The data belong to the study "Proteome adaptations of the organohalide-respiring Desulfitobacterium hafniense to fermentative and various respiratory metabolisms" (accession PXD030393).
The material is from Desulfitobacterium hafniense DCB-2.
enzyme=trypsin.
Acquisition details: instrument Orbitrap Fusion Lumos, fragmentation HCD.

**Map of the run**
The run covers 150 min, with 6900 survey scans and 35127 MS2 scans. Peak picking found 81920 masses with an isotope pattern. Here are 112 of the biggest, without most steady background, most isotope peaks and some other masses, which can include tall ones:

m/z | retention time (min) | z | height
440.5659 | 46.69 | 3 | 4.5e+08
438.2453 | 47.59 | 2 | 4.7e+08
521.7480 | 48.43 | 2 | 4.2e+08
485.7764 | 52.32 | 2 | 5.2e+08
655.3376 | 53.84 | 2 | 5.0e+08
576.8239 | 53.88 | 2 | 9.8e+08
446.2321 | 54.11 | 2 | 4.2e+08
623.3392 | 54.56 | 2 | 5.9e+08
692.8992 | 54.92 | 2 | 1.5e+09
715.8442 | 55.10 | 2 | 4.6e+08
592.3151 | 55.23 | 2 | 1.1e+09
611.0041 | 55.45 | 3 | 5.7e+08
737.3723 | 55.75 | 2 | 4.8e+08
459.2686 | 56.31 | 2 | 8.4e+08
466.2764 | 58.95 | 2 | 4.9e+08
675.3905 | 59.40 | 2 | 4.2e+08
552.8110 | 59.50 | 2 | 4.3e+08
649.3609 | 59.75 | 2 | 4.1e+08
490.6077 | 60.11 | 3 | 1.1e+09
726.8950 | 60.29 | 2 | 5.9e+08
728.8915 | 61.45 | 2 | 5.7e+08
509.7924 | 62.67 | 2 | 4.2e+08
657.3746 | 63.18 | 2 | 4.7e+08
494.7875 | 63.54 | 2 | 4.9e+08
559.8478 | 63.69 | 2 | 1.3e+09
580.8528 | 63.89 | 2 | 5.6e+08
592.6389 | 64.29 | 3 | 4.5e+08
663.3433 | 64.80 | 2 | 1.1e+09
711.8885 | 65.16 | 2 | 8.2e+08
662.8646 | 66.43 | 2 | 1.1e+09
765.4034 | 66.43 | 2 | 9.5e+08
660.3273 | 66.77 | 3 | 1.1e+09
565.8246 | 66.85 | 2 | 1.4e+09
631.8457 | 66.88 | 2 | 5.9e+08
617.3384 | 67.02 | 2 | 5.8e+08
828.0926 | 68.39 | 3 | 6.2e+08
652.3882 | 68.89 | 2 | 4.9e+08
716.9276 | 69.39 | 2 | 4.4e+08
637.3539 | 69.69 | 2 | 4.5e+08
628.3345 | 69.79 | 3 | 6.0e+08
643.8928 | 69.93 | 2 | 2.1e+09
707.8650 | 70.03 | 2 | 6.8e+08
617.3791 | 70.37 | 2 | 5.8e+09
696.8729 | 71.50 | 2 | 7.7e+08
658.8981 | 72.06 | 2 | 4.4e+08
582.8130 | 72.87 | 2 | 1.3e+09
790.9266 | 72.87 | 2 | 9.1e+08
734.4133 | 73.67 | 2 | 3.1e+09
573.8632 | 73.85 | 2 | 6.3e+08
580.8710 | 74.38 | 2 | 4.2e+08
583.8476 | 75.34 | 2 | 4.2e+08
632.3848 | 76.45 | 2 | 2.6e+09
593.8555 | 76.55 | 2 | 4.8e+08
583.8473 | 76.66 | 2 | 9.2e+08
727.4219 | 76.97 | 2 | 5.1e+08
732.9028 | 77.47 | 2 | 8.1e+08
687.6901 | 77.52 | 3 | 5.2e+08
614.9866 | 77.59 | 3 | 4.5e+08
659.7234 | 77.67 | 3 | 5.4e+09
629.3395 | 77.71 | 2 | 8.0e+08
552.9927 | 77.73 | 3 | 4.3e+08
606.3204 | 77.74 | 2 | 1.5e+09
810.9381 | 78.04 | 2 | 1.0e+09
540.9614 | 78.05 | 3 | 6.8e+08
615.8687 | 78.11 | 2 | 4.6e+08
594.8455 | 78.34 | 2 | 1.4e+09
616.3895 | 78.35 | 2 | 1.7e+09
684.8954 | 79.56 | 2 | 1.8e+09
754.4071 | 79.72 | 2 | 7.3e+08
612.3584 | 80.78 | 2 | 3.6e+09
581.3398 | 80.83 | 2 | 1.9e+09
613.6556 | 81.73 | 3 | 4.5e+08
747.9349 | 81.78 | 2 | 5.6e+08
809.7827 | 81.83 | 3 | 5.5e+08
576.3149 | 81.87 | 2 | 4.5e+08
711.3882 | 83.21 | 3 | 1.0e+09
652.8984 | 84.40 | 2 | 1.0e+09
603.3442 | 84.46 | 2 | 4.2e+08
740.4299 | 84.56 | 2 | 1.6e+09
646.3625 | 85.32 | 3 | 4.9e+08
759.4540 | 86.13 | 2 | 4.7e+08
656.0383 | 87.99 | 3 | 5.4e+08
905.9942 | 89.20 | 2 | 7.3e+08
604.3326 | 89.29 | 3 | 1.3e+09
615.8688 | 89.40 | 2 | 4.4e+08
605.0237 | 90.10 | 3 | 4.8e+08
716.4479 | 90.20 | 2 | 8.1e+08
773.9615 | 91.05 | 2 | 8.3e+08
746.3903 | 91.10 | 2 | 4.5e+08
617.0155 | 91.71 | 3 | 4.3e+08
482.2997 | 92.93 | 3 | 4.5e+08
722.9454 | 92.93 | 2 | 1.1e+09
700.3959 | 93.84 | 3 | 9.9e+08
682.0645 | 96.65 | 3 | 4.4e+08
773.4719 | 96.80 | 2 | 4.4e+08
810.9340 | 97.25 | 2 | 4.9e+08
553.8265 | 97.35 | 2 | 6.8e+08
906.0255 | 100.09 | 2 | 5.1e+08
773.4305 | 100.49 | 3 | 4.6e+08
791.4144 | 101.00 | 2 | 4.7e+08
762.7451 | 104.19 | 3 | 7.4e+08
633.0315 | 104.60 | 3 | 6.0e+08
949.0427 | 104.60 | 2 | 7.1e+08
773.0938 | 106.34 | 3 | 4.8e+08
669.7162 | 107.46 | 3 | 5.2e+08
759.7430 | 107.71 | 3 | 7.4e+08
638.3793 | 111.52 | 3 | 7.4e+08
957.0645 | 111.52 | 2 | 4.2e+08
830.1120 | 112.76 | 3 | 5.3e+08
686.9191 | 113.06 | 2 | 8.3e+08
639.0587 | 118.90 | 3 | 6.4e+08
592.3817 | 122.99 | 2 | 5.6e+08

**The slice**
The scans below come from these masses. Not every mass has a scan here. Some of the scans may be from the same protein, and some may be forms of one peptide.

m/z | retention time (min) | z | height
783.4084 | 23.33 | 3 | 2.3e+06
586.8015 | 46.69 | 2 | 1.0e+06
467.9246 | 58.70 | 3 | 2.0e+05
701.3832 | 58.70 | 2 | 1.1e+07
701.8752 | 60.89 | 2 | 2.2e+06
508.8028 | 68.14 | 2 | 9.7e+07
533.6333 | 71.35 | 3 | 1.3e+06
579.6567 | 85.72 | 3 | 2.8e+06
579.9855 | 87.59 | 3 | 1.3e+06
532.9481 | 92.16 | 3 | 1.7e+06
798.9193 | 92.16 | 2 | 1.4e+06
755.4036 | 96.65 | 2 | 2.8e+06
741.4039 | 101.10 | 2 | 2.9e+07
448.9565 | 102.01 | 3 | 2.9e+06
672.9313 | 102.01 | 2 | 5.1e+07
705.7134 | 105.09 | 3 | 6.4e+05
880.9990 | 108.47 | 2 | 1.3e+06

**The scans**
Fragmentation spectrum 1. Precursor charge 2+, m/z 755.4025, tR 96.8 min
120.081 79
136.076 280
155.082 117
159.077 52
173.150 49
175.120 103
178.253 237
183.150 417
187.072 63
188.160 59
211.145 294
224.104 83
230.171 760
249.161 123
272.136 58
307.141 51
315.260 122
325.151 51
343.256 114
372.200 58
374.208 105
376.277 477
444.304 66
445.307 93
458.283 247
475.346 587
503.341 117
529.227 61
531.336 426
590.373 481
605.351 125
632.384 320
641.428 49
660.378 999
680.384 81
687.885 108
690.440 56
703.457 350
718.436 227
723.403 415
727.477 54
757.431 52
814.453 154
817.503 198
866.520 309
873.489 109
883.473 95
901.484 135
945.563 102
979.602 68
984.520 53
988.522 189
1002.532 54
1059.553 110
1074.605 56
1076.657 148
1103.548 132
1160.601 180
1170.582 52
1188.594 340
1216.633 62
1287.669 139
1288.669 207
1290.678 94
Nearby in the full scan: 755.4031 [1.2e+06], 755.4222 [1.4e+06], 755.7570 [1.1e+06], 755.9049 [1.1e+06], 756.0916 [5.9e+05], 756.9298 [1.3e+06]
Putative peptide: [+229.1629]-LDFLVQEM[+15.9949]NR [fairly high]
Source protein: YicC family protein (Dhaf_3896, B8FSC4)
Matched peaks: 120.081 = immonium F, 175.120 = y1, 230.171 = tag ion, 272.136 = y2-NH3, 315.260 = a1, 343.256 = b1, 372.200 = y3-CH4SO, 458.283 = b2, 605.351 = b3, 690.440 = a4, 718.436 = b4, 723.403 = p-CH4SO^2, 817.503 = b5, 945.563 = b6, 988.522 = y8-CH4SO, 1074.605 = b7, 1103.548 = y9-CH4SO

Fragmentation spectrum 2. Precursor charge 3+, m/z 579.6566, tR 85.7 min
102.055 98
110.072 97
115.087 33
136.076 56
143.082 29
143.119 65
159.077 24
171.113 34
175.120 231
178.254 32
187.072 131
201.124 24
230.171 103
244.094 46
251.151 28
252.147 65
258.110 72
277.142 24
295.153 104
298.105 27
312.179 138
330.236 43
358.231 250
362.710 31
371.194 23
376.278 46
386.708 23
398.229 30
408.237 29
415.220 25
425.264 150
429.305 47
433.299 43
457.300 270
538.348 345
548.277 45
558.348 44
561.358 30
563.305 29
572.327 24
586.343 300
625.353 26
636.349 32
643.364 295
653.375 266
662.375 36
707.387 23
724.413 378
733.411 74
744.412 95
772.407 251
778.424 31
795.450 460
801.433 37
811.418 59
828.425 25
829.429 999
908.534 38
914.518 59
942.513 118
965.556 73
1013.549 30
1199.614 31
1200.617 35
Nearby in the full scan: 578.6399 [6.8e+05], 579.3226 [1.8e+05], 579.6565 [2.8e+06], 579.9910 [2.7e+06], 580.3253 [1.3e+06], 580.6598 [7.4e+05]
Putative peptide: [+229.1629]-QVEGEGLAADLLHR [high]
Source protein: YicC family protein (Dhaf_3896, B8FSC4)
Matched peaks: 102.055 = immonium E, 110.072 = immonium H, 115.087 = int(AA-CO), 143.082 = int(AA), 143.119 = int(GL-CO), 159.077 = int(EG-CO), 171.113 = int(GL), 175.120 = y1, 187.072 = int(EG), 230.171 = tag ion, 244.094 = int(GEG), 251.151 = int(LH), 258.110 = int(AAD), 295.153 = y2-NH3, 312.179 = y2, 330.236 = a1, 358.231 = b1, 362.710 = y6^2, 371.194 = int(EGLA), 398.229 = y7^2, 408.237 = y3-NH3, 425.264 = y3, 429.305 = a2, 457.300 = b2, 538.348 = y4, 558.348 = a3, 586.343 = b3, 625.353 = b4-H2O, 636.349 = y5-NH3, 643.364 = b4, 653.375 = y5, 707.387 = y6-NH3, 724.413 = y6, 744.412 = a5, 772.407 = b5, 778.424 = y7-NH3, 795.450 = y7, 801.433 = a6, 811.418 = b6-H2O, 829.429 = b6, 908.534 = y8, 914.518 = a7, 942.513 = b7, 965.556 = y9, 1013.549 = b8, 1199.614 = b10, 1200.617 = b10 13C

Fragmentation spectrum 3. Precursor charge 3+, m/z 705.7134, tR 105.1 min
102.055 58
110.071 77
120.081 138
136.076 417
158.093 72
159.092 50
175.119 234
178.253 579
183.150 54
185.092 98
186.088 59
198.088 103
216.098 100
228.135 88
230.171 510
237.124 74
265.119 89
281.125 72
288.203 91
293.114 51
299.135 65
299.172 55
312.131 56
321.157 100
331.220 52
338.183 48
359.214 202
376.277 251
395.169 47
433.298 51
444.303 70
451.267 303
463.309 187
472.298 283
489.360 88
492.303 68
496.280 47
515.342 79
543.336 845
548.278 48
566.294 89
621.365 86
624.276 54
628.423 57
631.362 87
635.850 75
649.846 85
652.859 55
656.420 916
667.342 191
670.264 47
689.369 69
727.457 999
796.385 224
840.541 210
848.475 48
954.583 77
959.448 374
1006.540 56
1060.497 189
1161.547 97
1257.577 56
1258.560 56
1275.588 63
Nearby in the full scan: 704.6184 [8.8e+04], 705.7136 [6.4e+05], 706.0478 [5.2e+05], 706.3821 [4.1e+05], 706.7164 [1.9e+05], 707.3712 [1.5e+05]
Putative peptide: [+229.1629]-ELALALNTTYETDIYR [high]
Source protein: YicC family protein (Dhaf_3896, B8FSC4)
Matched peaks: 102.055 = immonium E, 136.076 = immonium Y, 158.093 = y1-NH3, 175.119 = y1, 198.088 = int(NT-H2O), 216.098 = int(NT), 228.135 = int(LN), 230.171 = tag ion, 237.124 = int(TY-CO), 265.119 = int(TY), 293.114 = int(YE), 299.172 = int(ALN), 321.157 = y2-NH3, 331.220 = a1, 338.183 = y2, 359.214 = b1, 444.303 = a2, 451.267 = y3, 472.298 = b2, 515.342 = a3, 543.336 = b3, 566.294 = y4, 628.423 = a4, 656.420 = b4, 667.342 = y5, 727.457 = b5, 796.385 = y6, 840.541 = b6, 954.583 = b7, 959.448 = y7, 1060.497 = y8, 1161.547 = y9, 1257.577 = y10-H2O, 1258.560 = y10-NH3, 1275.588 = y10

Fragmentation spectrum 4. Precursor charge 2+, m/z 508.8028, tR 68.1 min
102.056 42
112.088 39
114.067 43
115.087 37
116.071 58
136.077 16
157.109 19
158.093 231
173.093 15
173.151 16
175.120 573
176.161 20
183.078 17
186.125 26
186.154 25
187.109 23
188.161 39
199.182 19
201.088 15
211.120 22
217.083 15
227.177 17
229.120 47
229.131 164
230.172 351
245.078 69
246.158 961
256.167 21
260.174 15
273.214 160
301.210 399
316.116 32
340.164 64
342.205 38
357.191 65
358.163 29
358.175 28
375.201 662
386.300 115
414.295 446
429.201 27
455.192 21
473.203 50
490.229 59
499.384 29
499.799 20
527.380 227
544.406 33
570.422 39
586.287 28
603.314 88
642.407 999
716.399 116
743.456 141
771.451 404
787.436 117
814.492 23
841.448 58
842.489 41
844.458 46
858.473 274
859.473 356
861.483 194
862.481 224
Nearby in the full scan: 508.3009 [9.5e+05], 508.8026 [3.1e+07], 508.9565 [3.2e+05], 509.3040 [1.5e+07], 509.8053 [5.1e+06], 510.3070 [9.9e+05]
Putative peptide: [+229.1629]-AILDEAR [high]
Source protein: YicC family protein (Dhaf_3896, B8FSC4)
Matched peaks: 102.056 = immonium E, 112.088 = immonium R-NH3, 157.109 = y1-H2O, 158.093 = y1-NH3, 173.093 = int(EA-CO), 175.120 = y1, 183.078 = int(EA-H2O), 199.182 = int(IL-CO), 201.088 = int(EA), 217.083 = int(DE-CO), 227.177 = int(IL), 229.120 = int(LD), 229.131 = y2-NH3, 230.172 = tag ion, 245.078 = int(DE), 246.158 = y2, 273.214 = a1, 301.210 = b1, 316.116 = int(DEA), 342.205 = int(ILD), 357.191 = y3-H2O, 358.163 = int(LDE), 358.175 = y3-NH3, 375.201 = y3, 386.300 = a2, 414.295 = b2, 429.201 = int(LDEA), 473.203 = y4-NH3, 490.229 = y4, 499.384 = a3, 499.799 = p-H2O^2, 527.380 = b3, 586.287 = y5-NH3, 603.314 = y5, 642.407 = b4, 716.399 = y6, 743.456 = a5, 771.451 = b5, 814.492 = a6, 842.489 = b6

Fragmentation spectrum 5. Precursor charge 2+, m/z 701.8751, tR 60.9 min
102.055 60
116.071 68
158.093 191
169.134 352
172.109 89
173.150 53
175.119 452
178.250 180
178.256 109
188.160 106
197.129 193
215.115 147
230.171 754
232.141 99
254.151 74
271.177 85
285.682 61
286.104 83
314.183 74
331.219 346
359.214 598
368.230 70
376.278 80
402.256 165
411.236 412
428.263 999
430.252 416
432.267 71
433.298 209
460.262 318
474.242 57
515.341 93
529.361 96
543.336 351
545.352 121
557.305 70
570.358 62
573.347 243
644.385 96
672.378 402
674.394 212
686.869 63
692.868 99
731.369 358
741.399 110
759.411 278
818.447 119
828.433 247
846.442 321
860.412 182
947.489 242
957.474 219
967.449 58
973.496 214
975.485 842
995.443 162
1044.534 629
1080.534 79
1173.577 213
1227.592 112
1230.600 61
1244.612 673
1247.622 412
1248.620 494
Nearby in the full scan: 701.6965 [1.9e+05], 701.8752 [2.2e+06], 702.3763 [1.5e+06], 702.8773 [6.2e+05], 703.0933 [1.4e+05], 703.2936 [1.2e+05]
Putative peptide: [+229.1629]-EALQ[+0.9840]SSEPVGR [high]
Source protein: YicC family protein (Dhaf_3896, B8FSC4)
Matched peaks: 102.055 = immonium E, 158.093 = y1-NH3, 169.134 = int(PV-CO), 175.119 = y1, 197.129 = int(PV), 215.115 = y2-NH3, 230.171 = tag ion, 232.141 = y2, 254.151 = int(PVG), 314.183 = y3-NH3, 331.219 = a1, 359.214 = b1, 402.256 = a2, 411.236 = y4-NH3, 428.263 = y4, 430.252 = b2, 515.341 = a3, 543.336 = b3, 557.305 = y5, 644.385 = a4, 672.378 = b4, 692.868 = p-H2O^2, 731.369 = y7, 741.399 = b5-H2O, 759.411 = b5, 818.447 = a6, 828.433 = b6-H2O, 846.442 = b6, 860.412 = y8, 947.489 = a7, 957.474 = b7-H2O, 973.496 = y9, 975.485 = b7, 1044.534 = y10

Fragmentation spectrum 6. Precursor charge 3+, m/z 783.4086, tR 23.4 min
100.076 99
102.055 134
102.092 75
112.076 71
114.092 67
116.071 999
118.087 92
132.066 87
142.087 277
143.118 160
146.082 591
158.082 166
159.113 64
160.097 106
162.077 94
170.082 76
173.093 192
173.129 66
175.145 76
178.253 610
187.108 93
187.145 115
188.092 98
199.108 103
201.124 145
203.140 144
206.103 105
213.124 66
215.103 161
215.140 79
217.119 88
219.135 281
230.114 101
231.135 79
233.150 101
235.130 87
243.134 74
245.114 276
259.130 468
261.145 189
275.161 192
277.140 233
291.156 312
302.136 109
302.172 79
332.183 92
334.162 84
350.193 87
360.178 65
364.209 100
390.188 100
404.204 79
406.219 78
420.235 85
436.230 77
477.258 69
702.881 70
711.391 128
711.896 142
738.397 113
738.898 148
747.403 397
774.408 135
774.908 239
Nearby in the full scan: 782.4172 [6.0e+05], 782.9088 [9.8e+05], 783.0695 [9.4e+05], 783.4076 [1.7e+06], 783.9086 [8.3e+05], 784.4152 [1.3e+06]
Putative peptide: no confident match

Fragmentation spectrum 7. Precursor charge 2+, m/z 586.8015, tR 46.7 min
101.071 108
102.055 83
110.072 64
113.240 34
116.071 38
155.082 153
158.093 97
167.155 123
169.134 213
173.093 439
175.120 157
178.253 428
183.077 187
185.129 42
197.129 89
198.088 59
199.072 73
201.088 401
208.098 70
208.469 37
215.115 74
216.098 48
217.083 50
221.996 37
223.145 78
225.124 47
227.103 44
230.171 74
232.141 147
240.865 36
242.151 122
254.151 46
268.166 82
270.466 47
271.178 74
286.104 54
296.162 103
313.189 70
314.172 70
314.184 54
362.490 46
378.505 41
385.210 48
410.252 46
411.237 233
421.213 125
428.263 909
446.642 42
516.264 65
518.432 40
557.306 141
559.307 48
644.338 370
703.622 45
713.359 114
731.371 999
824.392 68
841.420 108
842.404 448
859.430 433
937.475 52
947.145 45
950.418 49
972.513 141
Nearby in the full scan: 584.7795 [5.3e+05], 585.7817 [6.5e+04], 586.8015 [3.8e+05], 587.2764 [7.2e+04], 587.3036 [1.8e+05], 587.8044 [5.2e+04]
Against scan 5, the neutral mass is about 230.15 Da lighter. The peaks in common include that scan's y1, y2, y4, y5 and y7.
Putative peptide: EALQSSEPVGR [high]
Source protein: YicC family protein (Dhaf_3896, B8FSC4)
Matched peaks: 101.071 = immonium Q, 102.055 = a1, 158.093 = y1-NH3, 169.134 = int(PV-CO), 173.093 = a2, 175.120 = y1, 183.077 = b2-H2O, 185.129 = int(AL), 197.129 = int(PV), 198.088 = int(QS-H2O), 199.072 = int(SE-H2O), 201.088 = b2, 215.115 = y2-NH3, 216.098 = int(QS), 217.083 = int(SE), 227.103 = int(EP), 232.141 = y2, 242.151 = int(LQ), 254.151 = int(PVG), 296.162 = b3-H2O, 313.189 = int(ALQ), 314.172 = b3, 314.184 = y3-NH3, 410.252 = y4-H2O, 411.237 = y4-NH3, 421.213 = y8-H2O^2, 428.263 = y4, 557.306 = y5, 644.338 = y6, 713.359 = y7-H2O, 731.371 = y7, 841.420 = y8-H2O, 859.430 = y8, 972.513 = y9

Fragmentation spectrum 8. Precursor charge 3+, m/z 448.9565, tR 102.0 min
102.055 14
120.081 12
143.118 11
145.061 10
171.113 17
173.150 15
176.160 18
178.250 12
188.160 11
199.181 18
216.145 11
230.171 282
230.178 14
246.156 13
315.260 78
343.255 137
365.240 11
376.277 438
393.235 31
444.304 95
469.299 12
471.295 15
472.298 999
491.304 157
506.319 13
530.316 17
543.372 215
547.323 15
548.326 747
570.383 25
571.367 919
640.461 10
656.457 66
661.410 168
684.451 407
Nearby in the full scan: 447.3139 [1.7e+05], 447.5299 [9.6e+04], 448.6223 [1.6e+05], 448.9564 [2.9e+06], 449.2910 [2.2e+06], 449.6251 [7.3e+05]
Putative peptide: [+229.1629]-IEVLLGDK[+229.1629] [high]
Source protein: YicC family protein (Dhaf_3896, B8FSC4)
Matched peaks: 102.055 = immonium E, 143.118 = int(LG-CO), 171.113 = int(LG), 230.171 = tag ion, 246.156 = y2^2, 315.260 = a1, 343.255 = b1, 376.277 = y1, 444.304 = a2, 472.298 = b2, 491.304 = y2, 530.316 = y3-H2O, 543.372 = a3, 548.326 = y3, 571.367 = b3, 656.457 = a4, 661.410 = y4, 684.451 = b4

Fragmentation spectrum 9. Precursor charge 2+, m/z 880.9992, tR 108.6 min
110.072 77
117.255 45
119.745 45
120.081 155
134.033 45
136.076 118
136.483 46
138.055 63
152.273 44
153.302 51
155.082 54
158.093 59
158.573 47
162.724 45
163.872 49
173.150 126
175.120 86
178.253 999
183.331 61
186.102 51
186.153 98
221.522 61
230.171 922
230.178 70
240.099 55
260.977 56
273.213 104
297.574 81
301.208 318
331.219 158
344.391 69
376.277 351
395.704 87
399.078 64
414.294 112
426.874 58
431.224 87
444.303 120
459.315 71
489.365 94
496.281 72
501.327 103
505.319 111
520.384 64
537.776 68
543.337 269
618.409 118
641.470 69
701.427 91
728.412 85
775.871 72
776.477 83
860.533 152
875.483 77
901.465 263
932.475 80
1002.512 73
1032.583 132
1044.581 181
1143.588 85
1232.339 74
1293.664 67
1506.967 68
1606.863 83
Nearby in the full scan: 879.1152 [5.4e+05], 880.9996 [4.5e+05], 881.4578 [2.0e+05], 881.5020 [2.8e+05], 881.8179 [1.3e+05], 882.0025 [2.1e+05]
Putative peptide: [+229.1629]-ALEWGDLEELK[+229.1629] [high]
Source protein: Dimethylsulfoxide reductase, chain B (Dhaf_1949, B8FR74)
Matched peaks: 230.171 = tag ion, 273.213 = a1, 301.208 = b1, 376.277 = y1, 414.294 = b2, 489.365 = y2, 543.337 = b3, 618.409 = y3, 860.533 = y5, 901.465 = b6, 1032.583 = y7, 1143.588 = b8

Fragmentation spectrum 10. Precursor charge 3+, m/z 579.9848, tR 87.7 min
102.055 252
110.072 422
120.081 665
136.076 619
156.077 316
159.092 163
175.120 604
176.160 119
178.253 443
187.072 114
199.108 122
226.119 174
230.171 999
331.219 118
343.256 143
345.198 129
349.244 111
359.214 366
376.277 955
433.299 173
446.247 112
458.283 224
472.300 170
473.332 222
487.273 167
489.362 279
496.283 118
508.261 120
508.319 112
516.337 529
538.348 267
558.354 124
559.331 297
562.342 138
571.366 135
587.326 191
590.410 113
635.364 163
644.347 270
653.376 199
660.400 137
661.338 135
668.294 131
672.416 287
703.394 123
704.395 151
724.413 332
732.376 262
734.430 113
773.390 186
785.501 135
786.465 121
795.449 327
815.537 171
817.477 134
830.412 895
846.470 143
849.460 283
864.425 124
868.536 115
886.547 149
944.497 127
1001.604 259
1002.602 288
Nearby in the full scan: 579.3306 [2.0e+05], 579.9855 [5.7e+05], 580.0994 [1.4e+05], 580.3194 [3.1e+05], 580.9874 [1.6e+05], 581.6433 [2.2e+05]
Against scan 2, the neutral mass is about 0.98 Da heavier. Recurring here: that scan's y1, y4, y5, y6 and y7. Moved by the same mass: that scan's b1 to 359.214, b2 to 458.283, b3 to 587.326, b4 to 644.347, b5 to 773.390.
Putative peptide: [+229.1629]-Q[+0.9840]VEGEGLAADLLHR [high]
Source protein: YicC family protein (Dhaf_3896, B8FSC4)
Matched peaks: 102.055 = immonium E, 110.072 = immonium H, 175.120 = y1, 230.171 = tag ion, 331.219 = a1, 359.214 = b1, 458.283 = b2, 538.348 = y4, 559.331 = a3, 587.326 = b3, 635.364 = y5-H2O, 644.347 = b4, 653.376 = y5, 724.413 = y6, 773.390 = b5, 795.449 = y7, 830.412 = b6

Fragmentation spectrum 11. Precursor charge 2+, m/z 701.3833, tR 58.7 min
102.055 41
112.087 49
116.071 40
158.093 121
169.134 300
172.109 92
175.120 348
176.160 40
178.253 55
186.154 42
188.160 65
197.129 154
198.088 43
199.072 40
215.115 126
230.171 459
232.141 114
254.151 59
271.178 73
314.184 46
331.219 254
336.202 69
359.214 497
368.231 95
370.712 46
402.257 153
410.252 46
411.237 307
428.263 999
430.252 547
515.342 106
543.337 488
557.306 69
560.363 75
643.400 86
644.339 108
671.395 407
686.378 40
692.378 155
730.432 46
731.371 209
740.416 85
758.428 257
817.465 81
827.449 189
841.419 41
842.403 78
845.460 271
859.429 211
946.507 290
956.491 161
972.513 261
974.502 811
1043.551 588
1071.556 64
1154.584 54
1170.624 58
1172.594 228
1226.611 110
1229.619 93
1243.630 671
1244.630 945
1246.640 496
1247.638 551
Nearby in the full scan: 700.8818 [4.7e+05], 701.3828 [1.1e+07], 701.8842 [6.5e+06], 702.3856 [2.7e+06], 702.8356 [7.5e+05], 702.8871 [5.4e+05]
Relative to scan 7, the neutral mass is about 229.16 Da heavier. Shared peaks include scan 7's y1, y2, y4, y5, y6, y7, y8 and y9. Moved by the same mass: scan 7's b2 to 430.252, b3 to 543.337.
Putative peptide: [+229.1629]-EALQSSEPVGR [high]
Source protein: YicC family protein (Dhaf_3896, B8FSC4)
Matched peaks: 102.055 = immonium E, 112.087 = immonium R-NH3, 158.093 = y1-NH3, 169.134 = int(PV-CO), 175.120 = y1, 197.129 = int(PV), 215.115 = y2-NH3, 230.171 = tag ion, 232.141 = y2, 254.151 = int(PVG), 314.184 = y3-NH3, 331.219 = a1, 359.214 = b1, 402.257 = a2, 410.252 = y4-H2O, 411.237 = y4-NH3, 428.263 = y4, 430.252 = b2, 515.342 = a3, 543.337 = b3, 557.306 = y5, 643.400 = a4, 644.339 = y6, 671.395 = b4, 692.378 = p-H2O^2, 730.432 = a5, 731.371 = y7, 740.416 = b5-H2O, 758.428 = b5, 817.465 = a6, 827.449 = b6-H2O, 841.419 = y8-H2O, 842.403 = y8-NH3, 845.460 = b6, 859.429 = y8, 946.507 = a7, 956.491 = b7-H2O, 972.513 = y9, 974.502 = b7, 1043.551 = y10, 1071.556 = b8, 1170.624 = b9

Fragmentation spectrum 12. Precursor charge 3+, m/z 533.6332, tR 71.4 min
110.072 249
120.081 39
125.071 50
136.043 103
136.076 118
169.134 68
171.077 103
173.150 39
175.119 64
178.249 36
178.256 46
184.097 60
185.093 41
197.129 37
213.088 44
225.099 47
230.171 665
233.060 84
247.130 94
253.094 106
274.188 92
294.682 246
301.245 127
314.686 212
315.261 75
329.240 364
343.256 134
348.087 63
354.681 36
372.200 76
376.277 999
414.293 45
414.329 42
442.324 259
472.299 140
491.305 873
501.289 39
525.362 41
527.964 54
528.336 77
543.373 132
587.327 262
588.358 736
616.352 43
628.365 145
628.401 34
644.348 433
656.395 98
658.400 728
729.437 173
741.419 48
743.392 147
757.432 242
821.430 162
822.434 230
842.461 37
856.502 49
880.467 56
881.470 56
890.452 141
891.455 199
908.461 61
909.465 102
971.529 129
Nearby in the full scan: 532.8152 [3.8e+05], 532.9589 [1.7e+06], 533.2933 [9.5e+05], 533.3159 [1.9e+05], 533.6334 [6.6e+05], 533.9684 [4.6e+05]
Putative peptide: [+229.1629]-LEN[+0.9840]GIVDHDK[+229.1629] [high]
Source protein: Dimethylsulfoxide reductase, chain B (Dhaf_1949, B8FR74)
Matched peaks: 110.072 = immonium H, 225.099 = int(DH-CO), 230.171 = tag ion, 253.094 = int(DH), 314.686 = y3^2, 315.261 = a1, 343.256 = b1, 372.200 = y4^2, 376.277 = y1, 472.299 = b2, 491.305 = y2, 587.327 = b3, 616.352 = a4, 628.365 = y3, 644.348 = b4, 729.437 = a5, 743.392 = y4, 757.432 = b5, 842.461 = y5, 856.502 = b6, 971.529 = b7

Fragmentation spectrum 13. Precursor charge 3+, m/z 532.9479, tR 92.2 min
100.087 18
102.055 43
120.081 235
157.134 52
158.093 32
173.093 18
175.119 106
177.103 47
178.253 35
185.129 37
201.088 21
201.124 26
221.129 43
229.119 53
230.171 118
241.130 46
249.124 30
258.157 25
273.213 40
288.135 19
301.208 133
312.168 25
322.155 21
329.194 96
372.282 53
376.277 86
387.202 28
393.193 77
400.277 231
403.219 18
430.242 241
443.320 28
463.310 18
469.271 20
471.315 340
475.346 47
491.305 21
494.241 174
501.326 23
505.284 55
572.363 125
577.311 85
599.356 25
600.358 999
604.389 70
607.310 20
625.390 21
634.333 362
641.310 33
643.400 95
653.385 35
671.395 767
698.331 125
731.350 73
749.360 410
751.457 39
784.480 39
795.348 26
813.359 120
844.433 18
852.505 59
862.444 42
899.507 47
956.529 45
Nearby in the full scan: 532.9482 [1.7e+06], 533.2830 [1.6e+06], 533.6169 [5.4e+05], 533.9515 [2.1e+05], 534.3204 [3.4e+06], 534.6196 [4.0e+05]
Putative peptide: [+229.1629]-AVAEALN[+0.9840]GFTAM[+15.9949]R [high]
Source protein: YicC family protein (Dhaf_3896, B8FSC4)
Matched peaks: 102.055 = immonium E, 120.081 = immonium F, 157.134 = int(AL-CO), 158.093 = y1-NH3, 173.093 = int(TA), 175.119 = y1, 185.129 = int(AL), 201.088 = int(AE), 201.124 = int(LN[+0.9840]-CO), 221.129 = int(FT-CO), 229.119 = int(LN[+0.9840]), 230.171 = tag ion, 249.124 = int(FT), 258.157 = y2-CH4SO, 273.213 = a1, 301.208 = b1, 322.155 = y2, 329.194 = y3-CH4SO, 372.282 = a2, 393.193 = y3, 400.277 = b2, 430.242 = y4-CH4SO, 443.320 = a3, 471.315 = b3, 494.241 = y4, 572.363 = a4, 577.311 = y5-CH4SO, 600.358 = b4, 634.333 = y6-CH4SO, 641.310 = y5, 643.400 = a5, 653.385 = b5-H2O, 671.395 = b5, 698.331 = y6, 749.360 = y7-CH4SO, 784.480 = b6, 795.348 = y7-H2O, 813.359 = y7, 862.444 = y8-CH4SO, 899.507 = b7, 956.529 = b8

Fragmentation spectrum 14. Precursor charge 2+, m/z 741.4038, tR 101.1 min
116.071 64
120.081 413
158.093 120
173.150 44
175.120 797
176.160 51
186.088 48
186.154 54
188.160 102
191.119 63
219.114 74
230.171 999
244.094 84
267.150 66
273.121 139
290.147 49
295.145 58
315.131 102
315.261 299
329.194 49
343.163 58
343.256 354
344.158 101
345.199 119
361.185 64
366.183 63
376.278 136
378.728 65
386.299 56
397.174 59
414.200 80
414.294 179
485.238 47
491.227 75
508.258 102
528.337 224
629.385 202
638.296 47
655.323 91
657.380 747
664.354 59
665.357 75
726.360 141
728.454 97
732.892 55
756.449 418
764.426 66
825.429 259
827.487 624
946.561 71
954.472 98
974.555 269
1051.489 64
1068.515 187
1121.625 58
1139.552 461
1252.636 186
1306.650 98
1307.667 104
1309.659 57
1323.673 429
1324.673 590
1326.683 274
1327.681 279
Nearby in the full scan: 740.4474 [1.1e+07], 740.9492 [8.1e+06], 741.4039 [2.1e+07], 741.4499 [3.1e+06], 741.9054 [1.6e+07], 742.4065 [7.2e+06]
Putative peptide: [+229.1629]-LANEVAFFADR [high]
Source protein: YicC family protein (Dhaf_3896, B8FSC4)
Matched peaks: 120.081 = immonium F, 158.093 = y1-NH3, 175.120 = y1, 186.088 = int(AN), 191.119 = int(AF-CO), 219.114 = int(AF), 230.171 = tag ion, 244.094 = int(NE), 267.150 = int(FF-CO), 273.121 = y2-NH3, 290.147 = y2, 295.145 = int(FF), 315.131 = int(ANE), 315.261 = a1, 343.163 = int(NEV), 343.256 = b1, 344.158 = y3-NH3, 361.185 = y3, 366.183 = int(AFF), 386.299 = a2, 414.200 = int(ANEV), 414.294 = b2, 491.227 = y4-NH3, 508.258 = y4, 528.337 = b3, 629.385 = a4, 638.296 = y5-NH3, 655.323 = y5, 657.380 = b4, 726.360 = y6, 728.454 = a5, 732.892 = p-NH3^2, 756.449 = b5, 825.429 = y7, 827.487 = b6, 946.561 = a7, 954.472 = y8, 974.555 = b7, 1051.489 = y9-NH3, 1068.515 = y9, 1121.625 = b8, 1139.552 = y10

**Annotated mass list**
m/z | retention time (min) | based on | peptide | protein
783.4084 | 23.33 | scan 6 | unlabelled | -
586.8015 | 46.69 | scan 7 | EALQSSEPVGR | YicC family protein (B8FSC4)
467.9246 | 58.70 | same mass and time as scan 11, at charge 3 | [+229.1629]-EALQSSEPVGR | YicC family protein (B8FSC4)
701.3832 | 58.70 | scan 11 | [+229.1629]-EALQSSEPVGR | YicC family protein (B8FSC4)
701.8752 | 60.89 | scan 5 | [+229.1629]-EALQ[+0.9840]SSEPVGR | YicC family protein (B8FSC4)
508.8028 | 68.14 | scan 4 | [+229.1629]-AILDEAR | YicC family protein (B8FSC4)
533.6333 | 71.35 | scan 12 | [+229.1629]-LEN[+0.9840]GIVDHDK[+229.1629] | Dimethylsulfoxide reductase, chain B (B8FR74)
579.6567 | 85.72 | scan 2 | [+229.1629]-QVEGEGLAADLLHR | YicC family protein (B8FSC4)
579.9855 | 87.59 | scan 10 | [+229.1629]-Q[+0.9840]VEGEGLAADLLHR | YicC family protein (B8FSC4)
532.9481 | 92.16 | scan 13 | [+229.1629]-AVAEALN[+0.9840]GFTAM[+15.9949]R | YicC family protein (B8FSC4)
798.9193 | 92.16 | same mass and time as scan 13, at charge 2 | [+229.1629]-AVAEALN[+0.9840]GFTAM[+15.9949]R | YicC family protein (B8FSC4)
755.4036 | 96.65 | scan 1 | [+229.1629]-LDFLVQEM[+15.9949]NR | YicC family protein (B8FSC4)
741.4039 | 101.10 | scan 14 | [+229.1629]-LANEVAFFADR | YicC family protein (B8FSC4)
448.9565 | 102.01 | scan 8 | [+229.1629]-IEVLLGDK[+229.1629] | YicC family protein (B8FSC4)
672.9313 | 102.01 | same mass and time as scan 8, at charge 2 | [+229.1629]-IEVLLGDK[+229.1629] | YicC family protein (B8FSC4)
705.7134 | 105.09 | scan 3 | [+229.1629]-ELALALNTTYETDIYR | YicC family protein (B8FSC4)
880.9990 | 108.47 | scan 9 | [+229.1629]-ALEWGDLEELK[+229.1629] | Dimethylsulfoxide reductase, chain B (B8FR74)

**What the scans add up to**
- Scans 1, 2, 3, 4, 5, 7, 8, 10, 11, 13 and 14: 8 peptides of YicC family protein (Dhaf_3896, B8FSC4). These scans cover residues 90-105, 132-158, 188-213, 232-242 and 244-253 of its 289 residues.
- Scans 9 and 12: 2 peptides of Dimethylsulfoxide reductase, chain B (Dhaf_1949, B8FR74). These scans cover residues 78-87 and 140-150 of its 191 residues.